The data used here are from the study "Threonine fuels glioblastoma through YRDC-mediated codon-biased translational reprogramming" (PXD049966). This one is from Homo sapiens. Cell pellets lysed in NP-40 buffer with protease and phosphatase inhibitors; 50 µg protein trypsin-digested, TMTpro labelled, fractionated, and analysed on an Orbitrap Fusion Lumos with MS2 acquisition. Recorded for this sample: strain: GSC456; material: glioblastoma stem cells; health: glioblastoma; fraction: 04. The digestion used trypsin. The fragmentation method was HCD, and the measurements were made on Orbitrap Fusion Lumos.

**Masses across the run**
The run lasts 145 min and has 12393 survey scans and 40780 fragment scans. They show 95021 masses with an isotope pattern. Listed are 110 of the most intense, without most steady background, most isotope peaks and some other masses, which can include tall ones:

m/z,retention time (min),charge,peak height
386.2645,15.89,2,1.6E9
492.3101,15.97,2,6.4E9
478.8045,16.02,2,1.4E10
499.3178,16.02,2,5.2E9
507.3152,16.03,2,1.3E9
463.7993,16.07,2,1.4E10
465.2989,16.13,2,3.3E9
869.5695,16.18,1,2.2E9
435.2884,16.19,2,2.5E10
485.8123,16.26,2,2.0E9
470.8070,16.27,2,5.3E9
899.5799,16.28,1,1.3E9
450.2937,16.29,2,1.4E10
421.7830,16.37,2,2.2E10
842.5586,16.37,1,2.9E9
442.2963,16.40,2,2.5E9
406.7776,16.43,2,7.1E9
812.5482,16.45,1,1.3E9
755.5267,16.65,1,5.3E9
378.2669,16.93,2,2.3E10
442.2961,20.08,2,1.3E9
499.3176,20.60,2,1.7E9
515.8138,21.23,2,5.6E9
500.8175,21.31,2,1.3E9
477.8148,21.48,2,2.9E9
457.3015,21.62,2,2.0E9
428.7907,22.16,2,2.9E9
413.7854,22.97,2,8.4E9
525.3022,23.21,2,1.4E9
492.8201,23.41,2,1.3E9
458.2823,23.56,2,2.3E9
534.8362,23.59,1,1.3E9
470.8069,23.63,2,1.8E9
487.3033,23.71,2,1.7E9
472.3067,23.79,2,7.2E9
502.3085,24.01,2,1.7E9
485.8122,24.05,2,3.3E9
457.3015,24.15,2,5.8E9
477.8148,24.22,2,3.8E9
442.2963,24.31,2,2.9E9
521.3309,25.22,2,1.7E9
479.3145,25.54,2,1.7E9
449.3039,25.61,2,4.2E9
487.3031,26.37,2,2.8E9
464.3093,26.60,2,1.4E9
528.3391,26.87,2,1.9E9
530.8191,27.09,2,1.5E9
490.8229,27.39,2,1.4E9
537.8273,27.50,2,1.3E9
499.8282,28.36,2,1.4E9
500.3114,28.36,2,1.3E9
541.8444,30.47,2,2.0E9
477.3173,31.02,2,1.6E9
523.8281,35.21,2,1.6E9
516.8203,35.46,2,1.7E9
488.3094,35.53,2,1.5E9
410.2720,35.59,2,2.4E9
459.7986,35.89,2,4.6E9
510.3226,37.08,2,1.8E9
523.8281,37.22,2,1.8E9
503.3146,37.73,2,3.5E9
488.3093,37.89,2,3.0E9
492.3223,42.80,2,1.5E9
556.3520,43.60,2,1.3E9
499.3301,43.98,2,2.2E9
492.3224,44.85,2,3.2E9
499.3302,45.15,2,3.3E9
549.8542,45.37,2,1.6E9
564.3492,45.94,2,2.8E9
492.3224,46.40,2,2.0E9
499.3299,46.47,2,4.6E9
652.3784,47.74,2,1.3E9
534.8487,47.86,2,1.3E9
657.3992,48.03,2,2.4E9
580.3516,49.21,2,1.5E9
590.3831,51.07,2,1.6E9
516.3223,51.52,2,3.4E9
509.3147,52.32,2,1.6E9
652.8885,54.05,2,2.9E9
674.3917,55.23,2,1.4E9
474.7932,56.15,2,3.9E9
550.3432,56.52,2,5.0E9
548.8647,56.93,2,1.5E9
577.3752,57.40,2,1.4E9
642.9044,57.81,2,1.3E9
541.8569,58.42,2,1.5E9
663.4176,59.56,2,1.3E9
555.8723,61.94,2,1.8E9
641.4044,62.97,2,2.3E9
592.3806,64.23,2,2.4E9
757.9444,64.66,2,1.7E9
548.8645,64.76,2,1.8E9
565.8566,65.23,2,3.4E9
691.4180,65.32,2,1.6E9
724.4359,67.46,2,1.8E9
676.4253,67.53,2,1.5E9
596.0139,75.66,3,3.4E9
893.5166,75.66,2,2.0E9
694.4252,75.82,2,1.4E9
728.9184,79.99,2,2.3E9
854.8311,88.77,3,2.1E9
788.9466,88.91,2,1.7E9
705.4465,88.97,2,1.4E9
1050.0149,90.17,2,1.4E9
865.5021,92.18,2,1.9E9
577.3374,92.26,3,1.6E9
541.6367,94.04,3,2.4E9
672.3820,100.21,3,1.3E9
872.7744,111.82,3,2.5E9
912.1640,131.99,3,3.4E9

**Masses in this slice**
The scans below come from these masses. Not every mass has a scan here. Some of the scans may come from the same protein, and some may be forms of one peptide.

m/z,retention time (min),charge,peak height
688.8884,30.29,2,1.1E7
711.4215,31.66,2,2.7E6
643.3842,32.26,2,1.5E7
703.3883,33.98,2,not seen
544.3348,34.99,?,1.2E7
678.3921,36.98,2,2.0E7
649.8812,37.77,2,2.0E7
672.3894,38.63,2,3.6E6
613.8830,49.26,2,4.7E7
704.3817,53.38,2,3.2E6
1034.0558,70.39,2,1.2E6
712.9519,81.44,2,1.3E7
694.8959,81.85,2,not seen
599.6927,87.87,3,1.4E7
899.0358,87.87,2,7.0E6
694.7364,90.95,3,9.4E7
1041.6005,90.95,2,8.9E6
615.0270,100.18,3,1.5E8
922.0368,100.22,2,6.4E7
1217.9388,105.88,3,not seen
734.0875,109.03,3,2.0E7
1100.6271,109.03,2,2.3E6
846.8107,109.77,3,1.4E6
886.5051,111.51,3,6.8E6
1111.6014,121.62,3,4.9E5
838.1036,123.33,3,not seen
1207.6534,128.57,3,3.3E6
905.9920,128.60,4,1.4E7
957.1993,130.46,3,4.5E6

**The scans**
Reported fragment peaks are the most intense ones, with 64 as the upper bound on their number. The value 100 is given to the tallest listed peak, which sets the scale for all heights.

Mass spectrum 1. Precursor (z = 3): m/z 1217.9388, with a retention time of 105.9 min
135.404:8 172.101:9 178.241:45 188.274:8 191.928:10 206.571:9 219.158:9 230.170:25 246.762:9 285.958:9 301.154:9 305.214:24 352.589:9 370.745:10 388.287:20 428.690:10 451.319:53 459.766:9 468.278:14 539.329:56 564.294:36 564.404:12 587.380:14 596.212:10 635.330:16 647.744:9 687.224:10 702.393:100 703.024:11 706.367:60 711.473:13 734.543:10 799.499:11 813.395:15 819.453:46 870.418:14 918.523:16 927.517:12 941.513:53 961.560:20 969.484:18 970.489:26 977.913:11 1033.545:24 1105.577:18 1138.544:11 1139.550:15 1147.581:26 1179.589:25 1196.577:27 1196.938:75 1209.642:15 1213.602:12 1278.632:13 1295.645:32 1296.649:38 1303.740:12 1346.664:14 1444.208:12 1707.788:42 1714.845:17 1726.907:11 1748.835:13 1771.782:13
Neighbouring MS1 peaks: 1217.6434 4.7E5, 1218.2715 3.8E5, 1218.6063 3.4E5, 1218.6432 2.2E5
Identified fragments: 539.329: y5, 702.393: y6 +Y, 1138.544: y10, 564.294: b3 +[TMTpro]-SGD, 635.330: b4 +A, 706.367: b5 +A, 819.453: b6 +I, 918.523: b7 +V, 1033.545: b8 +D, 1196.577: b9 +M[Dioxidation], 1295.645: b10 +V, 941.513: b13++ +PGK[TMTpro], 587.380: int PGK[TMTpro], 305.214: whole tag, 1139.550: y10 iso1, 1296.649: b10 iso1
Sequences that fit:
1. [TMTpro]-SGDAAIVDM[Dioxidation]VPGK[TMTpro]PM[Oxidation]C[Carbamidomethyl]VESFSDYPPLGR, low
Source protein: Elongation factor 1-alpha 1 (EEF1A1, P68104) (or a close relative), if the peptide is right

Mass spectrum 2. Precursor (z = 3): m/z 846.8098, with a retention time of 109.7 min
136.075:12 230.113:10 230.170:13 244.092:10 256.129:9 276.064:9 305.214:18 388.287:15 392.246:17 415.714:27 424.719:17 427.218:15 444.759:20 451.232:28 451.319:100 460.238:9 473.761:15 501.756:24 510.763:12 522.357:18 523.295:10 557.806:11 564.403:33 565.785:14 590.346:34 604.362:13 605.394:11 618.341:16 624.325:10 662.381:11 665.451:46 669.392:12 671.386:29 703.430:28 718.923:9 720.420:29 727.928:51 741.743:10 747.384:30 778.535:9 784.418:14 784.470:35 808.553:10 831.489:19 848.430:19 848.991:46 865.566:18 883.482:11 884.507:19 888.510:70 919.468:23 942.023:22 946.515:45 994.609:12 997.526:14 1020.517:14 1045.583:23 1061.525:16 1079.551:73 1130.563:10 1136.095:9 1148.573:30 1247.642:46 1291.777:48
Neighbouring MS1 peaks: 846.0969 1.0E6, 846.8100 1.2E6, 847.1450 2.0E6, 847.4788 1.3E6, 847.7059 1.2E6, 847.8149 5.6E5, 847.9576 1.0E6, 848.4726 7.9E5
Identified fragments: 451.319: y1 +K[TMTpro], 564.403: y2 +L, 665.451: y3 +T, 778.535: y4 +L, 865.566: y5 +S, 994.609: y6 +E, 1291.777: y9 +PSL, 392.246: b1 +[TMTpro]-S, 618.341: b3 +PE, 747.384: b4 +E, 848.430: b5 +T, 919.468: b6 +A, 1020.517: b7 +T, 1148.573: b8 +Q, 1247.642: b9 +V, 1130.563: b8-H2O, 590.346: a3, 427.218: int PSLE, 305.214: whole tag
Sequences that fit:
1. [TMTpro]-SPEETATQVPSLESLTLK[TMTpro], very high
Source protein: Chromodomain-helicase-DNA-binding protein 8 (CHD8, Q9HCK8)

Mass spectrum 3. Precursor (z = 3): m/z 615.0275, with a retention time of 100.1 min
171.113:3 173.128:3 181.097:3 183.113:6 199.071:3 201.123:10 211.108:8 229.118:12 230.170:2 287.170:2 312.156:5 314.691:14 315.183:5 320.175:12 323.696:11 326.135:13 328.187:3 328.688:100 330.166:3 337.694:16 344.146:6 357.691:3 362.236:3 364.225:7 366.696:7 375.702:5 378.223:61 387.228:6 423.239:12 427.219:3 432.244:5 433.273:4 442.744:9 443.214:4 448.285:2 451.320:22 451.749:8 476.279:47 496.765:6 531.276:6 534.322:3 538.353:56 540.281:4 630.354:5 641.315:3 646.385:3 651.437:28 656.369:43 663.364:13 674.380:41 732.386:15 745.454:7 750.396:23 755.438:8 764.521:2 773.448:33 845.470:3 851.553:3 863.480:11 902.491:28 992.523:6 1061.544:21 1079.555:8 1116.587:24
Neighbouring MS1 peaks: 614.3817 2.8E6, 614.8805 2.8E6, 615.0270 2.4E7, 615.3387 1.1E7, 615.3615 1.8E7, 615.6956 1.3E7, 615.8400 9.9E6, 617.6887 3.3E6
Identified fragments: 451.320: y1 +K[TMTpro], 538.353: y2 +S, 651.437: y3 +L, 764.521: y4 +L, 851.553: y5 +S, 433.273: b1 +[TMTpro]-Q, 534.322: b2 +T, 663.364: b3 +E, 750.396: b4 +S, 863.480: b5 +L, 992.523: b6 +E, 1079.555: b7 +S, 732.386: b4-H2O, 845.470: b5-H2O, 1061.544: b7-H2O, 312.156: int ESL-H2O, 330.166: int ESL
Sequences that fit:
1. [TMTpro]-QTESLESLLSK[TMTpro], very high
Source protein: Cytoskeleton-associated protein 4 (CKAP4, Q07065)

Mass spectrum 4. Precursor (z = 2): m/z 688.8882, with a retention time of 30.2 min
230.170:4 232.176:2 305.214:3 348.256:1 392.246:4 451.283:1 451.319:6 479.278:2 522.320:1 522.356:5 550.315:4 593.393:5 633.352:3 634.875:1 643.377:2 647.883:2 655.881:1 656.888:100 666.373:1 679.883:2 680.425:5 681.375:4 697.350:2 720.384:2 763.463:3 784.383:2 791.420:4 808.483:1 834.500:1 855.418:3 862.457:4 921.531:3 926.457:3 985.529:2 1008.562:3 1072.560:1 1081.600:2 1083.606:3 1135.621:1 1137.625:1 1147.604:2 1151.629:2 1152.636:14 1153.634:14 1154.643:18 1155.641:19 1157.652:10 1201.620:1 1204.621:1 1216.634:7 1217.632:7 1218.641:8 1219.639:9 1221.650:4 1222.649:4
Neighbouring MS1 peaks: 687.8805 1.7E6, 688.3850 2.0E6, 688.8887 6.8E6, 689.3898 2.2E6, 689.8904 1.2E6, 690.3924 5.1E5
Identified fragments: 451.319: y1 +K[TMTpro], 522.356: y2 +A, 593.393: y3 +A, 680.425: y4 +S, 985.529: y7 +SAM[Oxidation], 392.246: b1 +[TMTpro]-S, 479.278: b2 +S, 550.315: b3 +A, 697.350: b4 +M[Oxidation], 784.383: b5 +S, 855.418: b6 +A, 926.457: b7 +A, 763.463: y5-CH4SO, 834.500: y6-CH4SO, 921.531: y7-CH4SO, 633.352: b4-CH4SO, 720.384: b5-CH4SO, 791.420: b6-CH4SO, 862.457: b7-CH4SO, 451.283: a2, 522.320: a3, 656.888: precursor-CH4SO++, 679.883: precursor-H2O++, 305.214: whole tag
Sequences that fit:
1. [TMTpro]-SSAM[Oxidation]SAAK[TMTpro], high
Source protein: Malate dehydrogenase, cytoplasmic (MDH1, P40925)

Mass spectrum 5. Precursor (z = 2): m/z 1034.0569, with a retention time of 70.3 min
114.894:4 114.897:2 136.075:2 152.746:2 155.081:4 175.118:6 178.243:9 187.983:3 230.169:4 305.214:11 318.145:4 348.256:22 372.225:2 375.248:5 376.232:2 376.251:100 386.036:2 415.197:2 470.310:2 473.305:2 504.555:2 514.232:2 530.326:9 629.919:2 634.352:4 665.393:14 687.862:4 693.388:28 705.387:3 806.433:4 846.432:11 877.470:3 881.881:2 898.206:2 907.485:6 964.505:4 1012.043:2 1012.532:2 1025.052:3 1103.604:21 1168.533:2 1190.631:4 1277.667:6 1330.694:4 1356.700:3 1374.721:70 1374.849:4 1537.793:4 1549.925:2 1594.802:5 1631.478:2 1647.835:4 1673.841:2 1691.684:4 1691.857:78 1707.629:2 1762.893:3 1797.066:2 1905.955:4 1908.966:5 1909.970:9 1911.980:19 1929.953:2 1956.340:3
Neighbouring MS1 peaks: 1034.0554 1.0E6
Identified fragments: 175.118: y1 +R, 634.352: y6, 705.387: y7 +A, 806.433: y8 +T, 907.485: y9 +T, 1103.604: y11 +PV, 1190.631: y12 +S, 1277.667: y13 +S, 1374.721: y14 +P, 687.862: y14++, 1537.793: y15 +Y, 1594.802: y16 +G, 1691.857: y17 +P, 846.432: y17++, 376.251: b1 +[TMTpro]-A, 473.305: b2 +P, 530.326: b3 +G, 693.388: b4 +Y, 877.470: b6 +PS, 964.505: b7 +S, 372.225: y3-NH3, 1356.700: y14-H2O, 1673.841: y17-H2O, 348.256: a1, 665.393: a4, 1025.052: precursor-H2O++, 155.081: int PG, 318.145: int PGY, 415.197: int PGYP, 136.075: Imm-Y, 305.214: whole tag
Sequences that fit:
1. [TMTpro]-APGYPSSPVTTASGTTLR, very high
Source protein: Chromodomain-helicase-DNA-binding protein 8 (CHD8, Q9HCK8)

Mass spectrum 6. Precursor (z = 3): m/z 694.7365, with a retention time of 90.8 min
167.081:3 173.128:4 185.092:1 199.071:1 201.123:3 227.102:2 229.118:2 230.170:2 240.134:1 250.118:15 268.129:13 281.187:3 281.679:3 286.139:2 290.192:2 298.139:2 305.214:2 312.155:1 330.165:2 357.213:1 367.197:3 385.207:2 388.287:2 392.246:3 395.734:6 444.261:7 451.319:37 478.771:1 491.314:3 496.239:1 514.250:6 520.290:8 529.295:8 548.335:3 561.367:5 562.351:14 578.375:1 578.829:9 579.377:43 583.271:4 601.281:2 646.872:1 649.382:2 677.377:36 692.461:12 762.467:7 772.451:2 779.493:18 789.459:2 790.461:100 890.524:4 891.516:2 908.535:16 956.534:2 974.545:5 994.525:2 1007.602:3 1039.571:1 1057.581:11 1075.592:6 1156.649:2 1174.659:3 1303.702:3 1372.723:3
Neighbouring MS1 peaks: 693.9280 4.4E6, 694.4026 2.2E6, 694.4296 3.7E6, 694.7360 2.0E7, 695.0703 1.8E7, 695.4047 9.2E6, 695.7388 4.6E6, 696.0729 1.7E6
Identified fragments: 451.319: y1 +K[TMTpro], 579.377: y2 +Q, 290.192: y2++, 692.461: y3 +L, 779.493: y4 +S, 908.535: y5 +E, 1007.602: y6 +V, 646.872: y9++ +PST, 392.246: b1 +[TMTpro]-S, 491.314: b2 +V, 548.335: b3 +G, 677.377: b4 +E, 790.461: b5 +L, 974.545: b7 +PS, 1075.592: b8 +T, 1174.659: b9 +V, 1303.702: b10 +E, 561.367: y2-H2O, 562.351: y2-NH3, 281.679: y2-NH3++, 762.467: y4-NH3, 890.524: y5-H2O, 891.516: y5-NH3, 772.451: b5-H2O, 956.534: b7-H2O, 1057.581: b8-H2O, 1156.649: b9-H2O, 1372.723: b11-H2O, 649.382: a4, 167.081: int PS-H2O, 173.128: int TV-CO, 185.092: int PS, 201.123: int TV, 229.118: int VE, 268.129: int VGE-H2O, 286.139: int VGE, 312.155: int TVE-H2O, 330.165: int TVE, 385.207: int PSTV, 514.250: int PSTVE, 601.281: int PSTVES, 305.214: whole tag
Sequences that fit:
1. [TMTpro]-SVGELPSTVESLQK[TMTpro], very high
Source protein: Cytoskeleton-associated protein 4 (CKAP4, Q07065)

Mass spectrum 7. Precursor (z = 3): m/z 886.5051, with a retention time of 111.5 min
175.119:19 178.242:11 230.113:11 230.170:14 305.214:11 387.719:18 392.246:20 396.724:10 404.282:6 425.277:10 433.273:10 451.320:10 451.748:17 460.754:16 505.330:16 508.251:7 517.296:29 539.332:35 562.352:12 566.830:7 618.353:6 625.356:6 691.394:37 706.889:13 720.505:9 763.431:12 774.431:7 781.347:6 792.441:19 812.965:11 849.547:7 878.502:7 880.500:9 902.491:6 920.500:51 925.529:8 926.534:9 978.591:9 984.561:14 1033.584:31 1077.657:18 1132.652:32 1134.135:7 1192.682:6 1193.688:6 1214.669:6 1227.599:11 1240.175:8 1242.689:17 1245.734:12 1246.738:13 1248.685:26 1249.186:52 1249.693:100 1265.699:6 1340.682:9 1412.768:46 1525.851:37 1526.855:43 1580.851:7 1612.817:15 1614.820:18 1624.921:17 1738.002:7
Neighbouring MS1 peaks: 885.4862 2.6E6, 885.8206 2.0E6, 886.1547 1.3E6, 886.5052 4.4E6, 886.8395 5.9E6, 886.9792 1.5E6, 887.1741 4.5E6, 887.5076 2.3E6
Identified fragments: 175.119: y1 +R, 720.505: y3 +LK[TMTpro], 849.547: y4 +E, 425.277: y4++, 978.591: y5 +E, 1077.657: y6 +V, 539.332: y6++, 1192.682: y7 +D, 625.356: y8++ +G, 1412.768: y9 +Y, 706.889: y9++, 1525.851: y10 +L, 763.431: y10++, 1624.921: y11 +V, 812.965: y11++, 1738.002: y12 +L, 392.246: b1 +[TMTpro]-S, 505.330: b2 +L, 562.352: b3 +G, 691.394: b4 +E, 792.441: b5 +T, 920.500: b6 +Q, 1033.584: b7 +L, 1132.652: b8 +V, 1245.734: b9 +L, 1580.851: b12 +YGD, 774.431: b5-H2O, 902.491: b6-H2O, 880.500: precursor-H2O+++, 230.113: int TQ, 305.214: whole tag, 1193.688: y7 iso1, 1246.738: b9 iso1, 1526.855: y10 iso1
Sequences that fit:
1. [TMTpro]-SLGETQLVLYGDVEELK[TMTpro]R, very high
Source protein: Cytoskeleton-associated protein 4 (CKAP4, Q07065)

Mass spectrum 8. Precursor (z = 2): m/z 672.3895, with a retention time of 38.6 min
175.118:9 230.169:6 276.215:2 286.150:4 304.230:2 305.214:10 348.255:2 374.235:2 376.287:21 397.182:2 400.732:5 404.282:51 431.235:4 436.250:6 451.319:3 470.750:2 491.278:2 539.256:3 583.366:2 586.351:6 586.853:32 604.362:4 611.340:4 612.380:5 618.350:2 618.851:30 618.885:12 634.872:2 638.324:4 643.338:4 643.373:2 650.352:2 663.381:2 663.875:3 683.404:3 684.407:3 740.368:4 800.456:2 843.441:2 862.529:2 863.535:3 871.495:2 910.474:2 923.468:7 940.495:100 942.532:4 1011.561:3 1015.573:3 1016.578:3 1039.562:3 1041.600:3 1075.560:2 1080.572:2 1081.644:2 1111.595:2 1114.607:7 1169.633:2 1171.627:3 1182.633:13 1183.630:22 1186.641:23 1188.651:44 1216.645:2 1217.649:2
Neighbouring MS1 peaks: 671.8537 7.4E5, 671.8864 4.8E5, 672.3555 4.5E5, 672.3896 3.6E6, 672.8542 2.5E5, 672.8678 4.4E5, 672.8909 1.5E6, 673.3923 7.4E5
Identified fragments: 175.118: y1 +R, 843.441: y8, 940.495: y9 +P, 470.750: y9++, 404.282: b1 +[TMTpro]-V, 800.456: b5, 871.495: b6 +A, 942.532: b7 +A, 1041.600: b8 +V, 286.150: y2-NH3, 923.468: y9-NH3, 376.287: a1, 663.381: precursor-H2O++, 663.875: precursor-NH3++, 397.182: int PGNQ, 539.256: int PGNQAA, 305.214: whole tag
Sequences that fit:
1. [TMTpro]-VPGNQAAVQR, very high
Source protein: Chromodomain-helicase-DNA-binding protein 8 (CHD8, Q9HCK8)

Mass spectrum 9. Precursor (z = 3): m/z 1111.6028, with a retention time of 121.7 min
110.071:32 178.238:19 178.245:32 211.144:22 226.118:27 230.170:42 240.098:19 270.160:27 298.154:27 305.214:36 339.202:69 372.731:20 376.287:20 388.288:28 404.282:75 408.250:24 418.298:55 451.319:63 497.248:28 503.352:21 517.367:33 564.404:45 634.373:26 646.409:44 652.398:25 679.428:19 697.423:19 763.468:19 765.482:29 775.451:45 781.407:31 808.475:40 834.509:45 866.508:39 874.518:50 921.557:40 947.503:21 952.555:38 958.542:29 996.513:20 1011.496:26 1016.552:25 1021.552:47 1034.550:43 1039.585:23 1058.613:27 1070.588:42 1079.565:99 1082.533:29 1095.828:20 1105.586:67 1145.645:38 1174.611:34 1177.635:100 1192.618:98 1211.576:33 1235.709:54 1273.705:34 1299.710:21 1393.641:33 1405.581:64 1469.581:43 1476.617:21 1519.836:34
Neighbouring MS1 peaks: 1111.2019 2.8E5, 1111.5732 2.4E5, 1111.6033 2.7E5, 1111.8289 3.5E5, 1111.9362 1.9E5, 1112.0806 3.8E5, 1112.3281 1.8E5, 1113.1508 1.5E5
Identified fragments: 451.319: y1 +K[TMTpro], 564.404: y2 +L, 679.428: y3 +D, 808.475: y4 +E, 921.557: y5 +L, 1058.613: y6 +H, 1145.645: y7 +S, 1273.705: y8 +Q, 1519.836: y10 +FV, 1070.588: y17++, 404.282: b1 +[TMTpro]-V, 517.367: b2 +L, 646.409: b3 +E, 775.451: b4 +E, 874.518: b5 +V, 1034.550: b6 +C[Carbamidomethyl], 1105.586: b7 +A, 1192.618: b8 +S, 1174.611: b8-H2O, 376.287: a1, 226.118: int PGA, 339.202: int PGAL, 110.071: Imm-H, 305.214: whole tag
Sequences that fit:
1. [TMTpro]-VLEEVC[Carbamidomethyl]ASPQGPGALFVQSHLEDLK[TMTpro] as its M+1 isotope, very high
Source protein: RRP12-like protein (RRP12, Q5JTH9)

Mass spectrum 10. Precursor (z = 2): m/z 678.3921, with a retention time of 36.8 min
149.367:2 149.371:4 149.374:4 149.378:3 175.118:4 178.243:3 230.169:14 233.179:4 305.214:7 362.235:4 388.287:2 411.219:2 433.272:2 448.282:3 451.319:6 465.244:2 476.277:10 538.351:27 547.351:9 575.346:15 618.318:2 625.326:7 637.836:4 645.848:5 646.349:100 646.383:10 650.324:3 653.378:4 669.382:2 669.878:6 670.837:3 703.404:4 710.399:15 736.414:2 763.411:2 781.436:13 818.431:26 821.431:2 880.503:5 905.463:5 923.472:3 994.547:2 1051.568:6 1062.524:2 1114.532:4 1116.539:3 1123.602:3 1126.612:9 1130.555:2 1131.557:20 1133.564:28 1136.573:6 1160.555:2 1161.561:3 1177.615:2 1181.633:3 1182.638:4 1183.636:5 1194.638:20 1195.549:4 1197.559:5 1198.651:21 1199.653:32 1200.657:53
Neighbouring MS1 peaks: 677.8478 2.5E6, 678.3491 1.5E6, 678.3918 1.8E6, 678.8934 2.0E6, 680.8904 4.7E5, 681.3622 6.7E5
Identified fragments: 451.319: y1 +K[TMTpro], 538.351: y2 +S, 653.378: y3 +D, 710.399: y4 +G, 781.436: y5 +A, 880.503: y6 +V, 994.547: y7 +N, 362.235: b1 +[TMTpro]-G, 476.277: b2 +N, 575.346: b3 +V, 646.383: b4 +A, 703.404: b5 +G, 818.431: b6 +D, 905.463: b7 +S, 448.282: a2, 547.351: a3, 669.382: precursor-H2O++, 669.878: precursor-NH3++, 305.214: whole tag
Sequences that fit:
1. [TMTpro]-GNVAGDSK[TMTpro], very high
Source protein: Elongation factor 1-alpha 1 (EEF1A1, P68104) (or a close relative)

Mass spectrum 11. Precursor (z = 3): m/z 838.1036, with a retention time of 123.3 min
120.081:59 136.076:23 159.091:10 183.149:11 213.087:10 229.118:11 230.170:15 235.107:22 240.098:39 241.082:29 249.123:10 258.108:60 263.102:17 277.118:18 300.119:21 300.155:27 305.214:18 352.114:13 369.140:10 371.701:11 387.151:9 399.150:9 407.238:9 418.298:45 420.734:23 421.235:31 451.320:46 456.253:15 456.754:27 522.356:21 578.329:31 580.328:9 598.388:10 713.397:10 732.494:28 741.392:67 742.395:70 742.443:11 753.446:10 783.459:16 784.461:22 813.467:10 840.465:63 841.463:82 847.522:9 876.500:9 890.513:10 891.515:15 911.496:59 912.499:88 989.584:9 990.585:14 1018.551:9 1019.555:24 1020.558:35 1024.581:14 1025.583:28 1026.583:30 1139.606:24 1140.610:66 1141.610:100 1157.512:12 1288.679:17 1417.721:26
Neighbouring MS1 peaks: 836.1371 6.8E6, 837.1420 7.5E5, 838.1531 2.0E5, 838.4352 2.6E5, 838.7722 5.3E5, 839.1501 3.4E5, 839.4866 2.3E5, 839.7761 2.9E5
Identified fragments: 451.320: y1 +K[TMTpro], 522.356: y2 +A, 732.494: y4 +PI, 847.522: y5 +D, 1157.512: b8, 120.081: Imm-F, 305.214: whole tag
Sequences that fit:
1. [TMTpro]-M[Oxidation]TGM[Oxidation]GEVDFLTFDPIAK[TMTpro], high
Source protein: TATA box-binding protein-associated factor RNA polymerase I subunit B (TAF1B, Q53T94)

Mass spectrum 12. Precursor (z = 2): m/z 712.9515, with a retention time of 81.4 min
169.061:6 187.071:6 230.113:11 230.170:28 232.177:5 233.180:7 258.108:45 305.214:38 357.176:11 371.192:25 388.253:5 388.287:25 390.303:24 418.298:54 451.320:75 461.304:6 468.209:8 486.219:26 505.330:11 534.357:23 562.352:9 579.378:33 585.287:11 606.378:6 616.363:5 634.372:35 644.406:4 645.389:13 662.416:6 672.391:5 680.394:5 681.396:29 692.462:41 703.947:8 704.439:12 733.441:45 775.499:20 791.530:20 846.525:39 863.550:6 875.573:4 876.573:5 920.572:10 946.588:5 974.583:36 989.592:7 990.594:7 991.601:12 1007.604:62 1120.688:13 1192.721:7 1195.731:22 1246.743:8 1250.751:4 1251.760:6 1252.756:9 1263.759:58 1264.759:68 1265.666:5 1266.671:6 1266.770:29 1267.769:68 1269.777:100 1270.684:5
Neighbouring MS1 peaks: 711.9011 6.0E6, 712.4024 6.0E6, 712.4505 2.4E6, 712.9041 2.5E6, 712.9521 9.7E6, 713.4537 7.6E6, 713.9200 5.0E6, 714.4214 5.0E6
Identified fragments: 451.320: y1 +K[TMTpro], 579.378: y2 +Q, 692.462: y3 +L, 791.530: y4 +V, 920.572: y5 +E, 1007.604: y6 +S, 418.298: b1 +[TMTpro]-I, 505.330: b2 +S, 634.372: b3 +E, 733.441: b4 +V, 846.525: b5 +L, 974.583: b6 +Q, 562.352: y2-NH3, 989.592: y6-H2O, 616.363: b3-H2O, 390.303: a1, 606.378: a3, 946.588: a6, 703.947: precursor-H2O++, 704.439: precursor-NH3++, 305.214: whole tag, 990.594: y6-H2O iso1
Sequences that fit:
1. [TMTpro]-ISEVLQK[TMTpro], very high
Source protein: Cytoskeleton-associated protein 4 (CKAP4, Q07065)

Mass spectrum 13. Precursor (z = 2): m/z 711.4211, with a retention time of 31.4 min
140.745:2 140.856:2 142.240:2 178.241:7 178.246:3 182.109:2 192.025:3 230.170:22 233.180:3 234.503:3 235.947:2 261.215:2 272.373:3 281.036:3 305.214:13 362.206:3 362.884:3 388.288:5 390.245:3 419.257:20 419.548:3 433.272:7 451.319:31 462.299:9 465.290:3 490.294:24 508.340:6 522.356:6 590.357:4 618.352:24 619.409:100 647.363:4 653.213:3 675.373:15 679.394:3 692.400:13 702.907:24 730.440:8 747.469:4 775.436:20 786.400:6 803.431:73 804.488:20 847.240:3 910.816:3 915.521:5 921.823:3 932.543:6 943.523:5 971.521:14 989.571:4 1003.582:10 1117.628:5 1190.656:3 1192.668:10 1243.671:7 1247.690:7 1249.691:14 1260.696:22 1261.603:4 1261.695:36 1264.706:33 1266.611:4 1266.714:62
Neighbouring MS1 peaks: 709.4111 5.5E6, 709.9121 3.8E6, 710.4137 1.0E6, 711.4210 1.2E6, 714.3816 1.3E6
Identified fragments: 451.319: y1 +K[TMTpro], 522.356: y2 +A, 619.409: y3 +P, 747.469: y4 +Q, 804.488: y5 +G, 932.543: y6 +Q, 1003.582: y7 +A, 419.257: b1 +[TMTpro]-N, 490.294: b2 +A, 618.352: b3 +Q, 675.373: b4 +G, 803.431: b5 +Q, 971.521: b7 +PA, 730.440: y4-NH3, 915.521: y6-NH3, 786.400: b5-NH3, 462.299: a2, 590.357: a3, 775.436: a5, 943.523: a7, 702.907: precursor-NH3++, 305.214: whole tag
Sequences that fit:
1. [TMTpro]-NAQGQPAK[TMTpro], very high
Source protein: Chromodomain-helicase-DNA-binding protein 8 (CHD8, Q9HCK8)

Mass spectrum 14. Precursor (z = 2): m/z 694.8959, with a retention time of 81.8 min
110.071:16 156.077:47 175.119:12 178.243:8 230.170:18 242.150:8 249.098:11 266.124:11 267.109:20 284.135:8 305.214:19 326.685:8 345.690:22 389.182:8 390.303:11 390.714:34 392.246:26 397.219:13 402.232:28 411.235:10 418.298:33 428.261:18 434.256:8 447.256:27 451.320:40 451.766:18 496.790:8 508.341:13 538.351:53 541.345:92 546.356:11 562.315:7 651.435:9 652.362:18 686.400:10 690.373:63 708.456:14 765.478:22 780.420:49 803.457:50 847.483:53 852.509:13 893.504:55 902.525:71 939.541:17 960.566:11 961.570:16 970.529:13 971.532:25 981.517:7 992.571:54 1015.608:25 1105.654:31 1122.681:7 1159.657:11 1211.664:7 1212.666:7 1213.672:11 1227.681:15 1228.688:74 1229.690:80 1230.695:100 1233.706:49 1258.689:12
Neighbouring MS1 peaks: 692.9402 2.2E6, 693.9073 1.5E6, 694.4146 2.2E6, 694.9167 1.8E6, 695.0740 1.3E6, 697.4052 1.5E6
Identified fragments: 156.077: y1 +H, 284.135: y2 +Q, 397.219: y3 +L, 392.246: b1 +[TMTpro]-S, 652.362: b3 +PY, 780.420: b4 +Q, 893.504: b5 +L, 992.571: b6 +V, 1105.654: b7 +L, 1233.706: b8 +Q, 266.124: y2-H2O, 267.109: y2-NH3, 389.182: int PYQ, 110.071: Imm-H, 305.214: whole tag
Sequences that fit:
1. [TMTpro]-SPYQLVLQH, very high
Source protein: Transforming growth factor-beta-induced protein ig-h3 (TGFBI, Q15582)

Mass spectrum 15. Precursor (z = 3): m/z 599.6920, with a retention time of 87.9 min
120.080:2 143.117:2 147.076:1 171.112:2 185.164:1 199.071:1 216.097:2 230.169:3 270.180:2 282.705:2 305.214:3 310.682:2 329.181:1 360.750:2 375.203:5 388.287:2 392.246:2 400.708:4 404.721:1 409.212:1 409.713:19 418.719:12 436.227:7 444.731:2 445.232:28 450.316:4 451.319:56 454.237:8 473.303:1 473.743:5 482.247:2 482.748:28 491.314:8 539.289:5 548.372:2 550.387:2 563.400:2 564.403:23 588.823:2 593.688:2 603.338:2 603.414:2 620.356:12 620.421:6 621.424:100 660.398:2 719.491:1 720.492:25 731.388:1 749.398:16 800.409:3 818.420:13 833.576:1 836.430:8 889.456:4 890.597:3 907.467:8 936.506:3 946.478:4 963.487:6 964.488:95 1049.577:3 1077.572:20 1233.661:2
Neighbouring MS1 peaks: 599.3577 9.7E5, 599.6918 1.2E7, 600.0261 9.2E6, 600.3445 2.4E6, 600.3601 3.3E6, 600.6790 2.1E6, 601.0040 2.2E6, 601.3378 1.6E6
Identified fragments: 451.319: y1 +K[TMTpro], 564.403: y2 +L, 282.705: y2++, 621.424: y3 +G, 720.492: y4 +V, 360.750: y4++, 833.576: y5 +L, 890.597: y6 +G, 392.246: b1 +[TMTpro]-S, 491.314: b2 +V, 620.356: b3 +E, 749.398: b4 +E, 836.430: b5 +S, 907.467: b6 +A, 964.488: b7 +G, 1077.572: b8 +L, 1233.661: b10 +VG, 603.414: y3-H2O, 473.303: b2-H2O, 731.388: b4-H2O, 818.420: b5-H2O, 889.456: b6-H2O, 946.478: b7-H2O, 1049.577: a8, 593.688: precursor-H2O+++, 143.117: int GL-CO, 171.112: int GL, 216.097: int SAG, 270.180: int GLV, 329.181: int SAGL, 305.214: whole tag
Sequences that fit:
1. [TMTpro]-SVEESAGLVGLK[TMTpro], very high
Source protein: Protein FMC1 homolog (FMC1, Q96HJ9)

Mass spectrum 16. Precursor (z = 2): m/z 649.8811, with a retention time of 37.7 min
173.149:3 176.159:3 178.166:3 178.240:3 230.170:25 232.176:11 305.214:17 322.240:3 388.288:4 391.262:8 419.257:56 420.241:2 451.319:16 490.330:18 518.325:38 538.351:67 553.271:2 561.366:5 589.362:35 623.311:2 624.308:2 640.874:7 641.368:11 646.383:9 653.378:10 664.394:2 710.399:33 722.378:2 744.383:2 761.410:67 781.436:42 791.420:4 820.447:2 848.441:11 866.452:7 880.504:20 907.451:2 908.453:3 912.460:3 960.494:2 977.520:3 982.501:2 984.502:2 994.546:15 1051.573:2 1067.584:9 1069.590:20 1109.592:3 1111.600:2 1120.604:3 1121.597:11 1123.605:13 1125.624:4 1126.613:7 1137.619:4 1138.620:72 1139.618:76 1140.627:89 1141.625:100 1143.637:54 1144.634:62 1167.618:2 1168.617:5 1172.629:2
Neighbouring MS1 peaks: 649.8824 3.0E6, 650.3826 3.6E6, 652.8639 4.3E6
Relative to scan 10, this peptide measures about 57.02 Da lighter. Shared peaks include scan 10's y1, y2, y3, y4, y5 and y6. Moved by the same mass: that scan's b2 to 419.257 (b1 here), b3 to 518.325 (b2 here), b4 to 589.362 (b3 here), b5 to 646.383 (b4 here), b6 to 761.410 (b5 here).
Identified fragments: 451.319: y1 +K[TMTpro], 538.351: y2 +S, 653.378: y3 +D, 710.399: y4 +G, 781.436: y5 +A, 880.504: y6 +V, 419.257: b1 +[TMTpro]-N, 518.325: b2 +V, 589.362: b3 +A, 646.383: b4 +G, 761.410: b5 +D, 848.441: b6 +S, 744.383: b5-NH3, 391.262: a1, 490.330: a2, 561.366: a3, 820.447: a6, 640.874: precursor-H2O++, 641.368: precursor-NH3++, 305.214: whole tag
Sequences that fit:
1. [TMTpro]-NVAGDSK[TMTpro], very high
Source protein: Elongation factor 1-alpha 1 (EEF1A1, P68104) (or a close relative)

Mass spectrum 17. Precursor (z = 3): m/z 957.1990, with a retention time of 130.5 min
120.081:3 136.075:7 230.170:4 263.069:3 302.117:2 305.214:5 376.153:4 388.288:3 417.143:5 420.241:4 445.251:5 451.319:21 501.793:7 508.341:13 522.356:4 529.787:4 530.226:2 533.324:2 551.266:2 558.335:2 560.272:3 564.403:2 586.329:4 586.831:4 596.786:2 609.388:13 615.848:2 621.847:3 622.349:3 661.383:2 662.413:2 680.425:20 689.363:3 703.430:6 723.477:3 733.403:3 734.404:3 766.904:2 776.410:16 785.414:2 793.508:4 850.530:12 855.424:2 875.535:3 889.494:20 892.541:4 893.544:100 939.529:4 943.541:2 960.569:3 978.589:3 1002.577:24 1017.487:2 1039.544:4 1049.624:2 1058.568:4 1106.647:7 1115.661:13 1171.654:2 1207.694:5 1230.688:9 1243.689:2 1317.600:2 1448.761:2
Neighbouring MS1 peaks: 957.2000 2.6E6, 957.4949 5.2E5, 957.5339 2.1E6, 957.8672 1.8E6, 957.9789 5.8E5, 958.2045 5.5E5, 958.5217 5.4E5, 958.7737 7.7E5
Identified fragments: 451.319: y1 +K[TMTpro], 508.341: y2 +G, 609.388: y3 +T, 680.425: y4 +A, 793.508: y5 +I, 850.530: y6 +G, 978.589: y7 +Q, 1049.624: y8 +A, 1106.647: y9 +G, 1207.694: y10 +T, 420.241: b1 +[TMTpro]-D, 533.324: b2 +L, 661.383: b4 +GA, 776.410: b5 +D, 889.494: b6 +I, 1002.577: b7 +I, 1115.661: b8 +L, 1230.688: b9 +D, 1448.761: b11 +M[Oxidation]A, 662.413: y4-H2O, 960.569: y7-H2O, 263.069: int DM[Oxidation], 376.153: int LDM[Oxidation], 305.214: whole tag
Sequences that fit:
1. [TMTpro]-DLGADIILDM[Oxidation]ATLTGAQGIATGK[TMTpro], very high
Source protein: Probable aminopeptidase NPEPL1 (NPEPL1, Q8NDH3)

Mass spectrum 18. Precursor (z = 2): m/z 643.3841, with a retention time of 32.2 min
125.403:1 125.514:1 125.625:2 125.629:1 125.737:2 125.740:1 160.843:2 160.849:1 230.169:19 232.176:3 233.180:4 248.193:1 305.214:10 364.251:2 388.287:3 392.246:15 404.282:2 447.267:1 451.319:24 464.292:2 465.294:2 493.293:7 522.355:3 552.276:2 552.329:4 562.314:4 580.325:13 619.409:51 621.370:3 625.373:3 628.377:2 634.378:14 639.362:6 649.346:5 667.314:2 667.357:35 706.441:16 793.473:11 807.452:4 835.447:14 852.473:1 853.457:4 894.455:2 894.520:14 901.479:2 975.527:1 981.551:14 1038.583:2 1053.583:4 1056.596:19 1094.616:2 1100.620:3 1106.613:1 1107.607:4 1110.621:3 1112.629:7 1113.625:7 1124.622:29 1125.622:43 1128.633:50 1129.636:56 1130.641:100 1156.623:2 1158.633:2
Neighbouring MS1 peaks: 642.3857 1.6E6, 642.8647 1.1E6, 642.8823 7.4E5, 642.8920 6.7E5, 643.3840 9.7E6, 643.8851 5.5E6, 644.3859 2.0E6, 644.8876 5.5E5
Identified fragments: 451.319: y1 +K[TMTpro], 522.355: y2 +A, 619.409: y3 +P, 706.441: y4 +S, 793.473: y5 +S, 894.520: y6 +T, 392.246: b1 +[TMTpro]-S, 493.293: b2 +T, 580.325: b3 +S, 667.357: b4 +S, 835.447: b6 +PA, 562.314: b3-H2O, 649.346: b4-H2O, 364.251: a1, 465.294: a2, 552.329: a3, 639.362: a4, 807.452: a6, 634.378: precursor-H2O++, 305.214: whole tag
Sequences that fit:
1. [TMTpro]-STSSPAK[TMTpro], very high
Source protein: RRP12-like protein (RRP12, Q5JTH9) (or a close relative)

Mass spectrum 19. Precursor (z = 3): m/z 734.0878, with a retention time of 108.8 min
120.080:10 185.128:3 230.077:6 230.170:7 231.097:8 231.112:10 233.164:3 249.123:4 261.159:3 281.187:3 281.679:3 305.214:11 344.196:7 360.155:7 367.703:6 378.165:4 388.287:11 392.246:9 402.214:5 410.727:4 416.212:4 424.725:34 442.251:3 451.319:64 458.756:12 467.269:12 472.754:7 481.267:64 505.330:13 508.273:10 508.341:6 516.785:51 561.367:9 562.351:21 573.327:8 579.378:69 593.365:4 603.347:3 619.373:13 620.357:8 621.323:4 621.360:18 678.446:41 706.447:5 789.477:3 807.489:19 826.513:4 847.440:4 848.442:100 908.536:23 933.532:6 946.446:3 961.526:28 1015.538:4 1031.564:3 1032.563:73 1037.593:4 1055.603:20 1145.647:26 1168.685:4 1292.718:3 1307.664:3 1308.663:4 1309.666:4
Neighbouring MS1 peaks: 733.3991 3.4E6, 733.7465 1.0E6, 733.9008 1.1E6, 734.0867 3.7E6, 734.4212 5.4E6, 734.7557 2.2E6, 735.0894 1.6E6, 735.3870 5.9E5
Identified fragments: 451.319: y1 +K[TMTpro], 579.378: y2 +Q, 678.446: y3 +V, 807.489: y4 +E, 908.536: y5 +T, 1055.603: y6 +F, 1168.685: y7 +I, 392.246: b1 +[TMTpro]-S, 505.330: b2 +I, 619.373: b3 +N, 848.442: b5 +DN, 961.526: b6 +I, 1032.563: b7 +A, 1145.647: b8 +I, 1292.718: b9 +F, 561.367: y2-H2O, 562.351: y2-NH3, 281.679: y2-NH3++, 789.477: y4-H2O, 1037.593: y6-H2O, 1015.538: b7-NH3, 933.532: a6, 185.128: int IA, 230.077: int ND, 231.097: int TE, 231.112: int FT-H2O, 233.164: int IF-CO, 249.123: int FT, 261.159: int IF, 360.155: int FTE-H2O, 378.165: int FTE, 120.080: Imm-F, 305.214: whole tag
Sequences that fit:
1. [TMTpro]-SINDNIAIFTEVQK[TMTpro], very high
Source protein: Cytoskeleton-associated protein 4 (CKAP4, Q07065)

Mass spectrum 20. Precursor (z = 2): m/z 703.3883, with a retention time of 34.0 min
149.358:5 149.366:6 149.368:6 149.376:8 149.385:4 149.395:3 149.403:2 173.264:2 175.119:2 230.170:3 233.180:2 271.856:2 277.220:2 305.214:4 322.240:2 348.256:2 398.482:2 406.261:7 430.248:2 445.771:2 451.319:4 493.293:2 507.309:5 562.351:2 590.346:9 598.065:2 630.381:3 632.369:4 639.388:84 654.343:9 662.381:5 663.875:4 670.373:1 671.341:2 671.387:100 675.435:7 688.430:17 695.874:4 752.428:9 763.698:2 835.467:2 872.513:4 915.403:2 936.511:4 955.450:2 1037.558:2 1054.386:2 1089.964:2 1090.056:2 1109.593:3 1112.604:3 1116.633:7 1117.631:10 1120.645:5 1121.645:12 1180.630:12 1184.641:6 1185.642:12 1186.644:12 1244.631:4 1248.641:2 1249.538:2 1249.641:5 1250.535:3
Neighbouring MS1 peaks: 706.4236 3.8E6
Identified fragments: 451.319: y1 +K[TMTpro], 752.428: y4 +PGM[Oxidation], 406.261: b1 +[TMTpro]-T, 507.309: b2 +T, 654.343: b3 +M[Oxidation], 955.450: b6 +PGM[Oxidation], 688.430: y4-CH4SO, 835.467: y5-CH4SO, 936.511: y6-CH4SO, 590.346: b3-CH4SO, 671.387: precursor-CH4SO++, 305.214: whole tag
Sequences that fit:
1. [TMTpro]-TTM[Oxidation]PGM[Oxidation]K[TMTpro], high
Source protein: Probable aminopeptidase NPEPL1 (NPEPL1, Q8NDH3)

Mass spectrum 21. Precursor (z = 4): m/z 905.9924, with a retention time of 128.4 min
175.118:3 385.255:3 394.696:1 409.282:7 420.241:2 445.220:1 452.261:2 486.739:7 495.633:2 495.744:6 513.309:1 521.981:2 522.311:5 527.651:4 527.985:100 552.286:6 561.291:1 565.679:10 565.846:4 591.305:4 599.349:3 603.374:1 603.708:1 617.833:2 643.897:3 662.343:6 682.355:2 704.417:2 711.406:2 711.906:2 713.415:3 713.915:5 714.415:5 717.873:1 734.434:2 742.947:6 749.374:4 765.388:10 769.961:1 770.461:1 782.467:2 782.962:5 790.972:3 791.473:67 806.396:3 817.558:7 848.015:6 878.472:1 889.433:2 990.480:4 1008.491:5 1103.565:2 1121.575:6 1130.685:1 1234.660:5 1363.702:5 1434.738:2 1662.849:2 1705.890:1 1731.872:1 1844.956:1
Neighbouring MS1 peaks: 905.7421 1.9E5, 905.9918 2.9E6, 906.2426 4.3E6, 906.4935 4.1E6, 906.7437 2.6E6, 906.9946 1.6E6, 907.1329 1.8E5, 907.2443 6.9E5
Identified fragments: 175.118: y1 +R, 385.255: y3 +PL, 817.558: y4 +K[TMTpro], 409.282: y4++, 1130.685: y7 +PTD, 565.846: y7++, 643.897: y8++ +R, 742.947: y10++ +PT, 495.633: y10+++, 791.473: y11++ +P, 527.985: y11+++, 848.015: y12++ +L, 565.679: y12+++, 603.374: y13+++ +I, 420.241: b1 +[TMTpro]-D, 591.305: b3 +GN, 662.343: b4 +A, 749.374: b5 +S, 806.396: b6 +G, 1008.491: b8 +TT, 1121.575: b9 +L, 1234.660: b10 +L, 1363.702: b11 +E, 1434.738: b12 +A, 1662.849: b14 +LD, 734.434: y10-NH3++, 782.467: y11-H2O++, 782.962: y11-NH3++, 889.433: b7-H2O, 990.480: b8-H2O, 1103.565: b9-H2O, 452.261: int PPTR, 603.708: y13+++ iso1
Sequences that fit:
1. [TMTpro]-DGNASGTTLLEALDC[Trioxidation]ILPPTRPTDK[TMTpro]PLR, high
Source protein: Elongation factor 1-alpha 1 (EEF1A1, P68104) (or a close relative)

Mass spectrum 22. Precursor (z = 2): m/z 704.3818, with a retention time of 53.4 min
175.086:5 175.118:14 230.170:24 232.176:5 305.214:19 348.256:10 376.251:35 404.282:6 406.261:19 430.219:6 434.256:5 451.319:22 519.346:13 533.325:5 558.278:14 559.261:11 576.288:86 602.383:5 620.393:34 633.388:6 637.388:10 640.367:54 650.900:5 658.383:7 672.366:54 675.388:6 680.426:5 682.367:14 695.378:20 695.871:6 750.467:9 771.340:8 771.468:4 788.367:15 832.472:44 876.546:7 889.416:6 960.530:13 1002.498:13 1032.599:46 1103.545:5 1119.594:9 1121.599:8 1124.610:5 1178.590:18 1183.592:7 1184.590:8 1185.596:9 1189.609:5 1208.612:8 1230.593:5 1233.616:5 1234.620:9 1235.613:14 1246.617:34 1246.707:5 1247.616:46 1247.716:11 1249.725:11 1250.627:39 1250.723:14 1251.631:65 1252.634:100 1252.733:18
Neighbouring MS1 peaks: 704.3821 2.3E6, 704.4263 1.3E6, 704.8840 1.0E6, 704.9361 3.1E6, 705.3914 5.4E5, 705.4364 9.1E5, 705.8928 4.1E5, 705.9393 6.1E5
Identified fragments: 175.118: y1 +R, 576.288: y4 +QW[Oxidation]A, 788.367: y6 +PD, 889.416: y7 +T, 1002.498: y8 +L, 406.261: b1 +[TMTpro]-T, 519.346: b2 +L, 620.393: b3 +T, 832.472: b5 +PD, 960.530: b6 +Q, 430.219: y3-H2O, 558.278: y4-H2O, 559.261: y4-NH3, 771.340: y6-NH3, 602.383: b3-H2O, 695.378: precursor-H2O++, 695.871: precursor-NH3++, 305.214: whole tag
Sequences that fit:
1. [TMTpro]-TLTPDQW[Oxidation]AR, moderate
Source protein: BolA-like protein 2 (BOLA2, Q9H3K6), if the peptide is right

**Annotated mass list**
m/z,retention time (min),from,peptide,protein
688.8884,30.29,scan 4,[TMTpro]-SSAM[Oxidation]SAAK[TMTpro],MDH1
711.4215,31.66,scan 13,[TMTpro]-NAQGQPAK[TMTpro],CHD8
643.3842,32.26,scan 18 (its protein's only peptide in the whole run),[TMTpro]-STSSPAK[TMTpro],RRP12 (or a close relative) (rests on one peptide)
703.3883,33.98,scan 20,[TMTpro]-TTM[Oxidation]PGM[Oxidation]K[TMTpro],NPEPL1
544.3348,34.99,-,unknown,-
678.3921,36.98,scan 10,[TMTpro]-GNVAGDSK[TMTpro],EEF1A1 (or a close relative)
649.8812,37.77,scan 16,[TMTpro]-NVAGDSK[TMTpro],EEF1A1 (or a close relative)
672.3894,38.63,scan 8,[TMTpro]-VPGNQAAVQR,CHD8
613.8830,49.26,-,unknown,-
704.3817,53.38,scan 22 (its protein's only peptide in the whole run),[TMTpro]-TLTPDQW[Oxidation]AR (uncertain),"BOLA2, if the peptide is right (rests on one peptide)"
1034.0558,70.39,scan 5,[TMTpro]-APGYPSSPVTTASGTTLR,CHD8
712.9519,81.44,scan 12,[TMTpro]-ISEVLQK[TMTpro],CKAP4
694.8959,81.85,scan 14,[TMTpro]-SPYQLVLQH,TGFBI
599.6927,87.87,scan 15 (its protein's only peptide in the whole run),[TMTpro]-SVEESAGLVGLK[TMTpro],FMC1 (rests on one peptide)
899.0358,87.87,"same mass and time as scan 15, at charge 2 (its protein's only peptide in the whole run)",[TMTpro]-SVEESAGLVGLK[TMTpro],FMC1 (rests on one peptide)
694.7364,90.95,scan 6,[TMTpro]-SVGELPSTVESLQK[TMTpro],CKAP4
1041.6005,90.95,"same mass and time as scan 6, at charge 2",[TMTpro]-SVGELPSTVESLQK[TMTpro],CKAP4
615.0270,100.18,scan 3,[TMTpro]-QTESLESLLSK[TMTpro],CKAP4
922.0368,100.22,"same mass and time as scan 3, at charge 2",[TMTpro]-QTESLESLLSK[TMTpro],CKAP4
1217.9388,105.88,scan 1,[TMTpro]-SGDAAIVDM[Dioxidation]VPGK[TMTpro]PM[Oxidation]C[Carbamidomethyl]VESFSDYPPLGR (only a guess),"EEF1A1 (or a close relative), if the peptide is right"
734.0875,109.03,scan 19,[TMTpro]-SINDNIAIFTEVQK[TMTpro],CKAP4
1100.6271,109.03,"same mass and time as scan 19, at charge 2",[TMTpro]-SINDNIAIFTEVQK[TMTpro],CKAP4
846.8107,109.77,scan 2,[TMTpro]-SPEETATQVPSLESLTLK[TMTpro],CHD8
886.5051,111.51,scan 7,[TMTpro]-SLGETQLVLYGDVEELK[TMTpro]R,CKAP4
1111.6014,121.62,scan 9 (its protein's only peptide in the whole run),[TMTpro]-VLEEVC[Carbamidomethyl]ASPQGPGALFVQSHLEDLK[TMTpro] as its M+1 isotope,RRP12 (rests on one peptide)
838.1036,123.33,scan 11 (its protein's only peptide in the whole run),[TMTpro]-M[Oxidation]TGM[Oxidation]GEVDFLTFDPIAK[TMTpro],TAF1B (rests on one peptide)
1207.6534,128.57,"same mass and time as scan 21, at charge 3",[TMTpro]-DGNASGTTLLEALDC[Trioxidation]ILPPTRPTDK[TMTpro]PLR,EEF1A1 (or a close relative)
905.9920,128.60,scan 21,[TMTpro]-DGNASGTTLLEALDC[Trioxidation]ILPPTRPTDK[TMTpro]PLR,EEF1A1 (or a close relative)
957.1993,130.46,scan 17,[TMTpro]-DLGADIILDM[Oxidation]ATLTGAQGIATGK[TMTpro],NPEPL1

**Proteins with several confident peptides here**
- Scans 2, 5, 8 and 13: 4 peptides of Chromodomain-helicase-DNA-binding protein 8 (CHD8, Q9HCK8). These scans cover residues 228-237, 329-336, 2008-2025 and 2513-2530 of its 2581 residues.
- Scans 3, 6, 7, 12 and 19: 5 peptides of Cytoskeleton-associated protein 4 (CKAP4, Q07065). These scans cover residues 200-206, 247-260, 430-440 and 474-505 of its 602 residues.
- Scans 9 and 18: 2 peptides of RRP12-like protein (RRP12, Q5JTH9). These scans cover residues 794-818 and 827-833 of its 1297 residues. 1 of the peptides could also come from a close relative.
- Scans 10, 16 and 21: 3 peptides of Elongation factor 1-alpha 1 (EEF1A1, P68104). These scans cover residues 220-247 and 323-330 of its 462 residues. Each could also come from a close relative. Scan 1 may belong here too.
- Scans 17 and 20: 2 peptides of Probable aminopeptidase NPEPL1 (NPEPL1, Q8NDH3). These scans cover residues 275-281 and 359-381 of its 523 residues.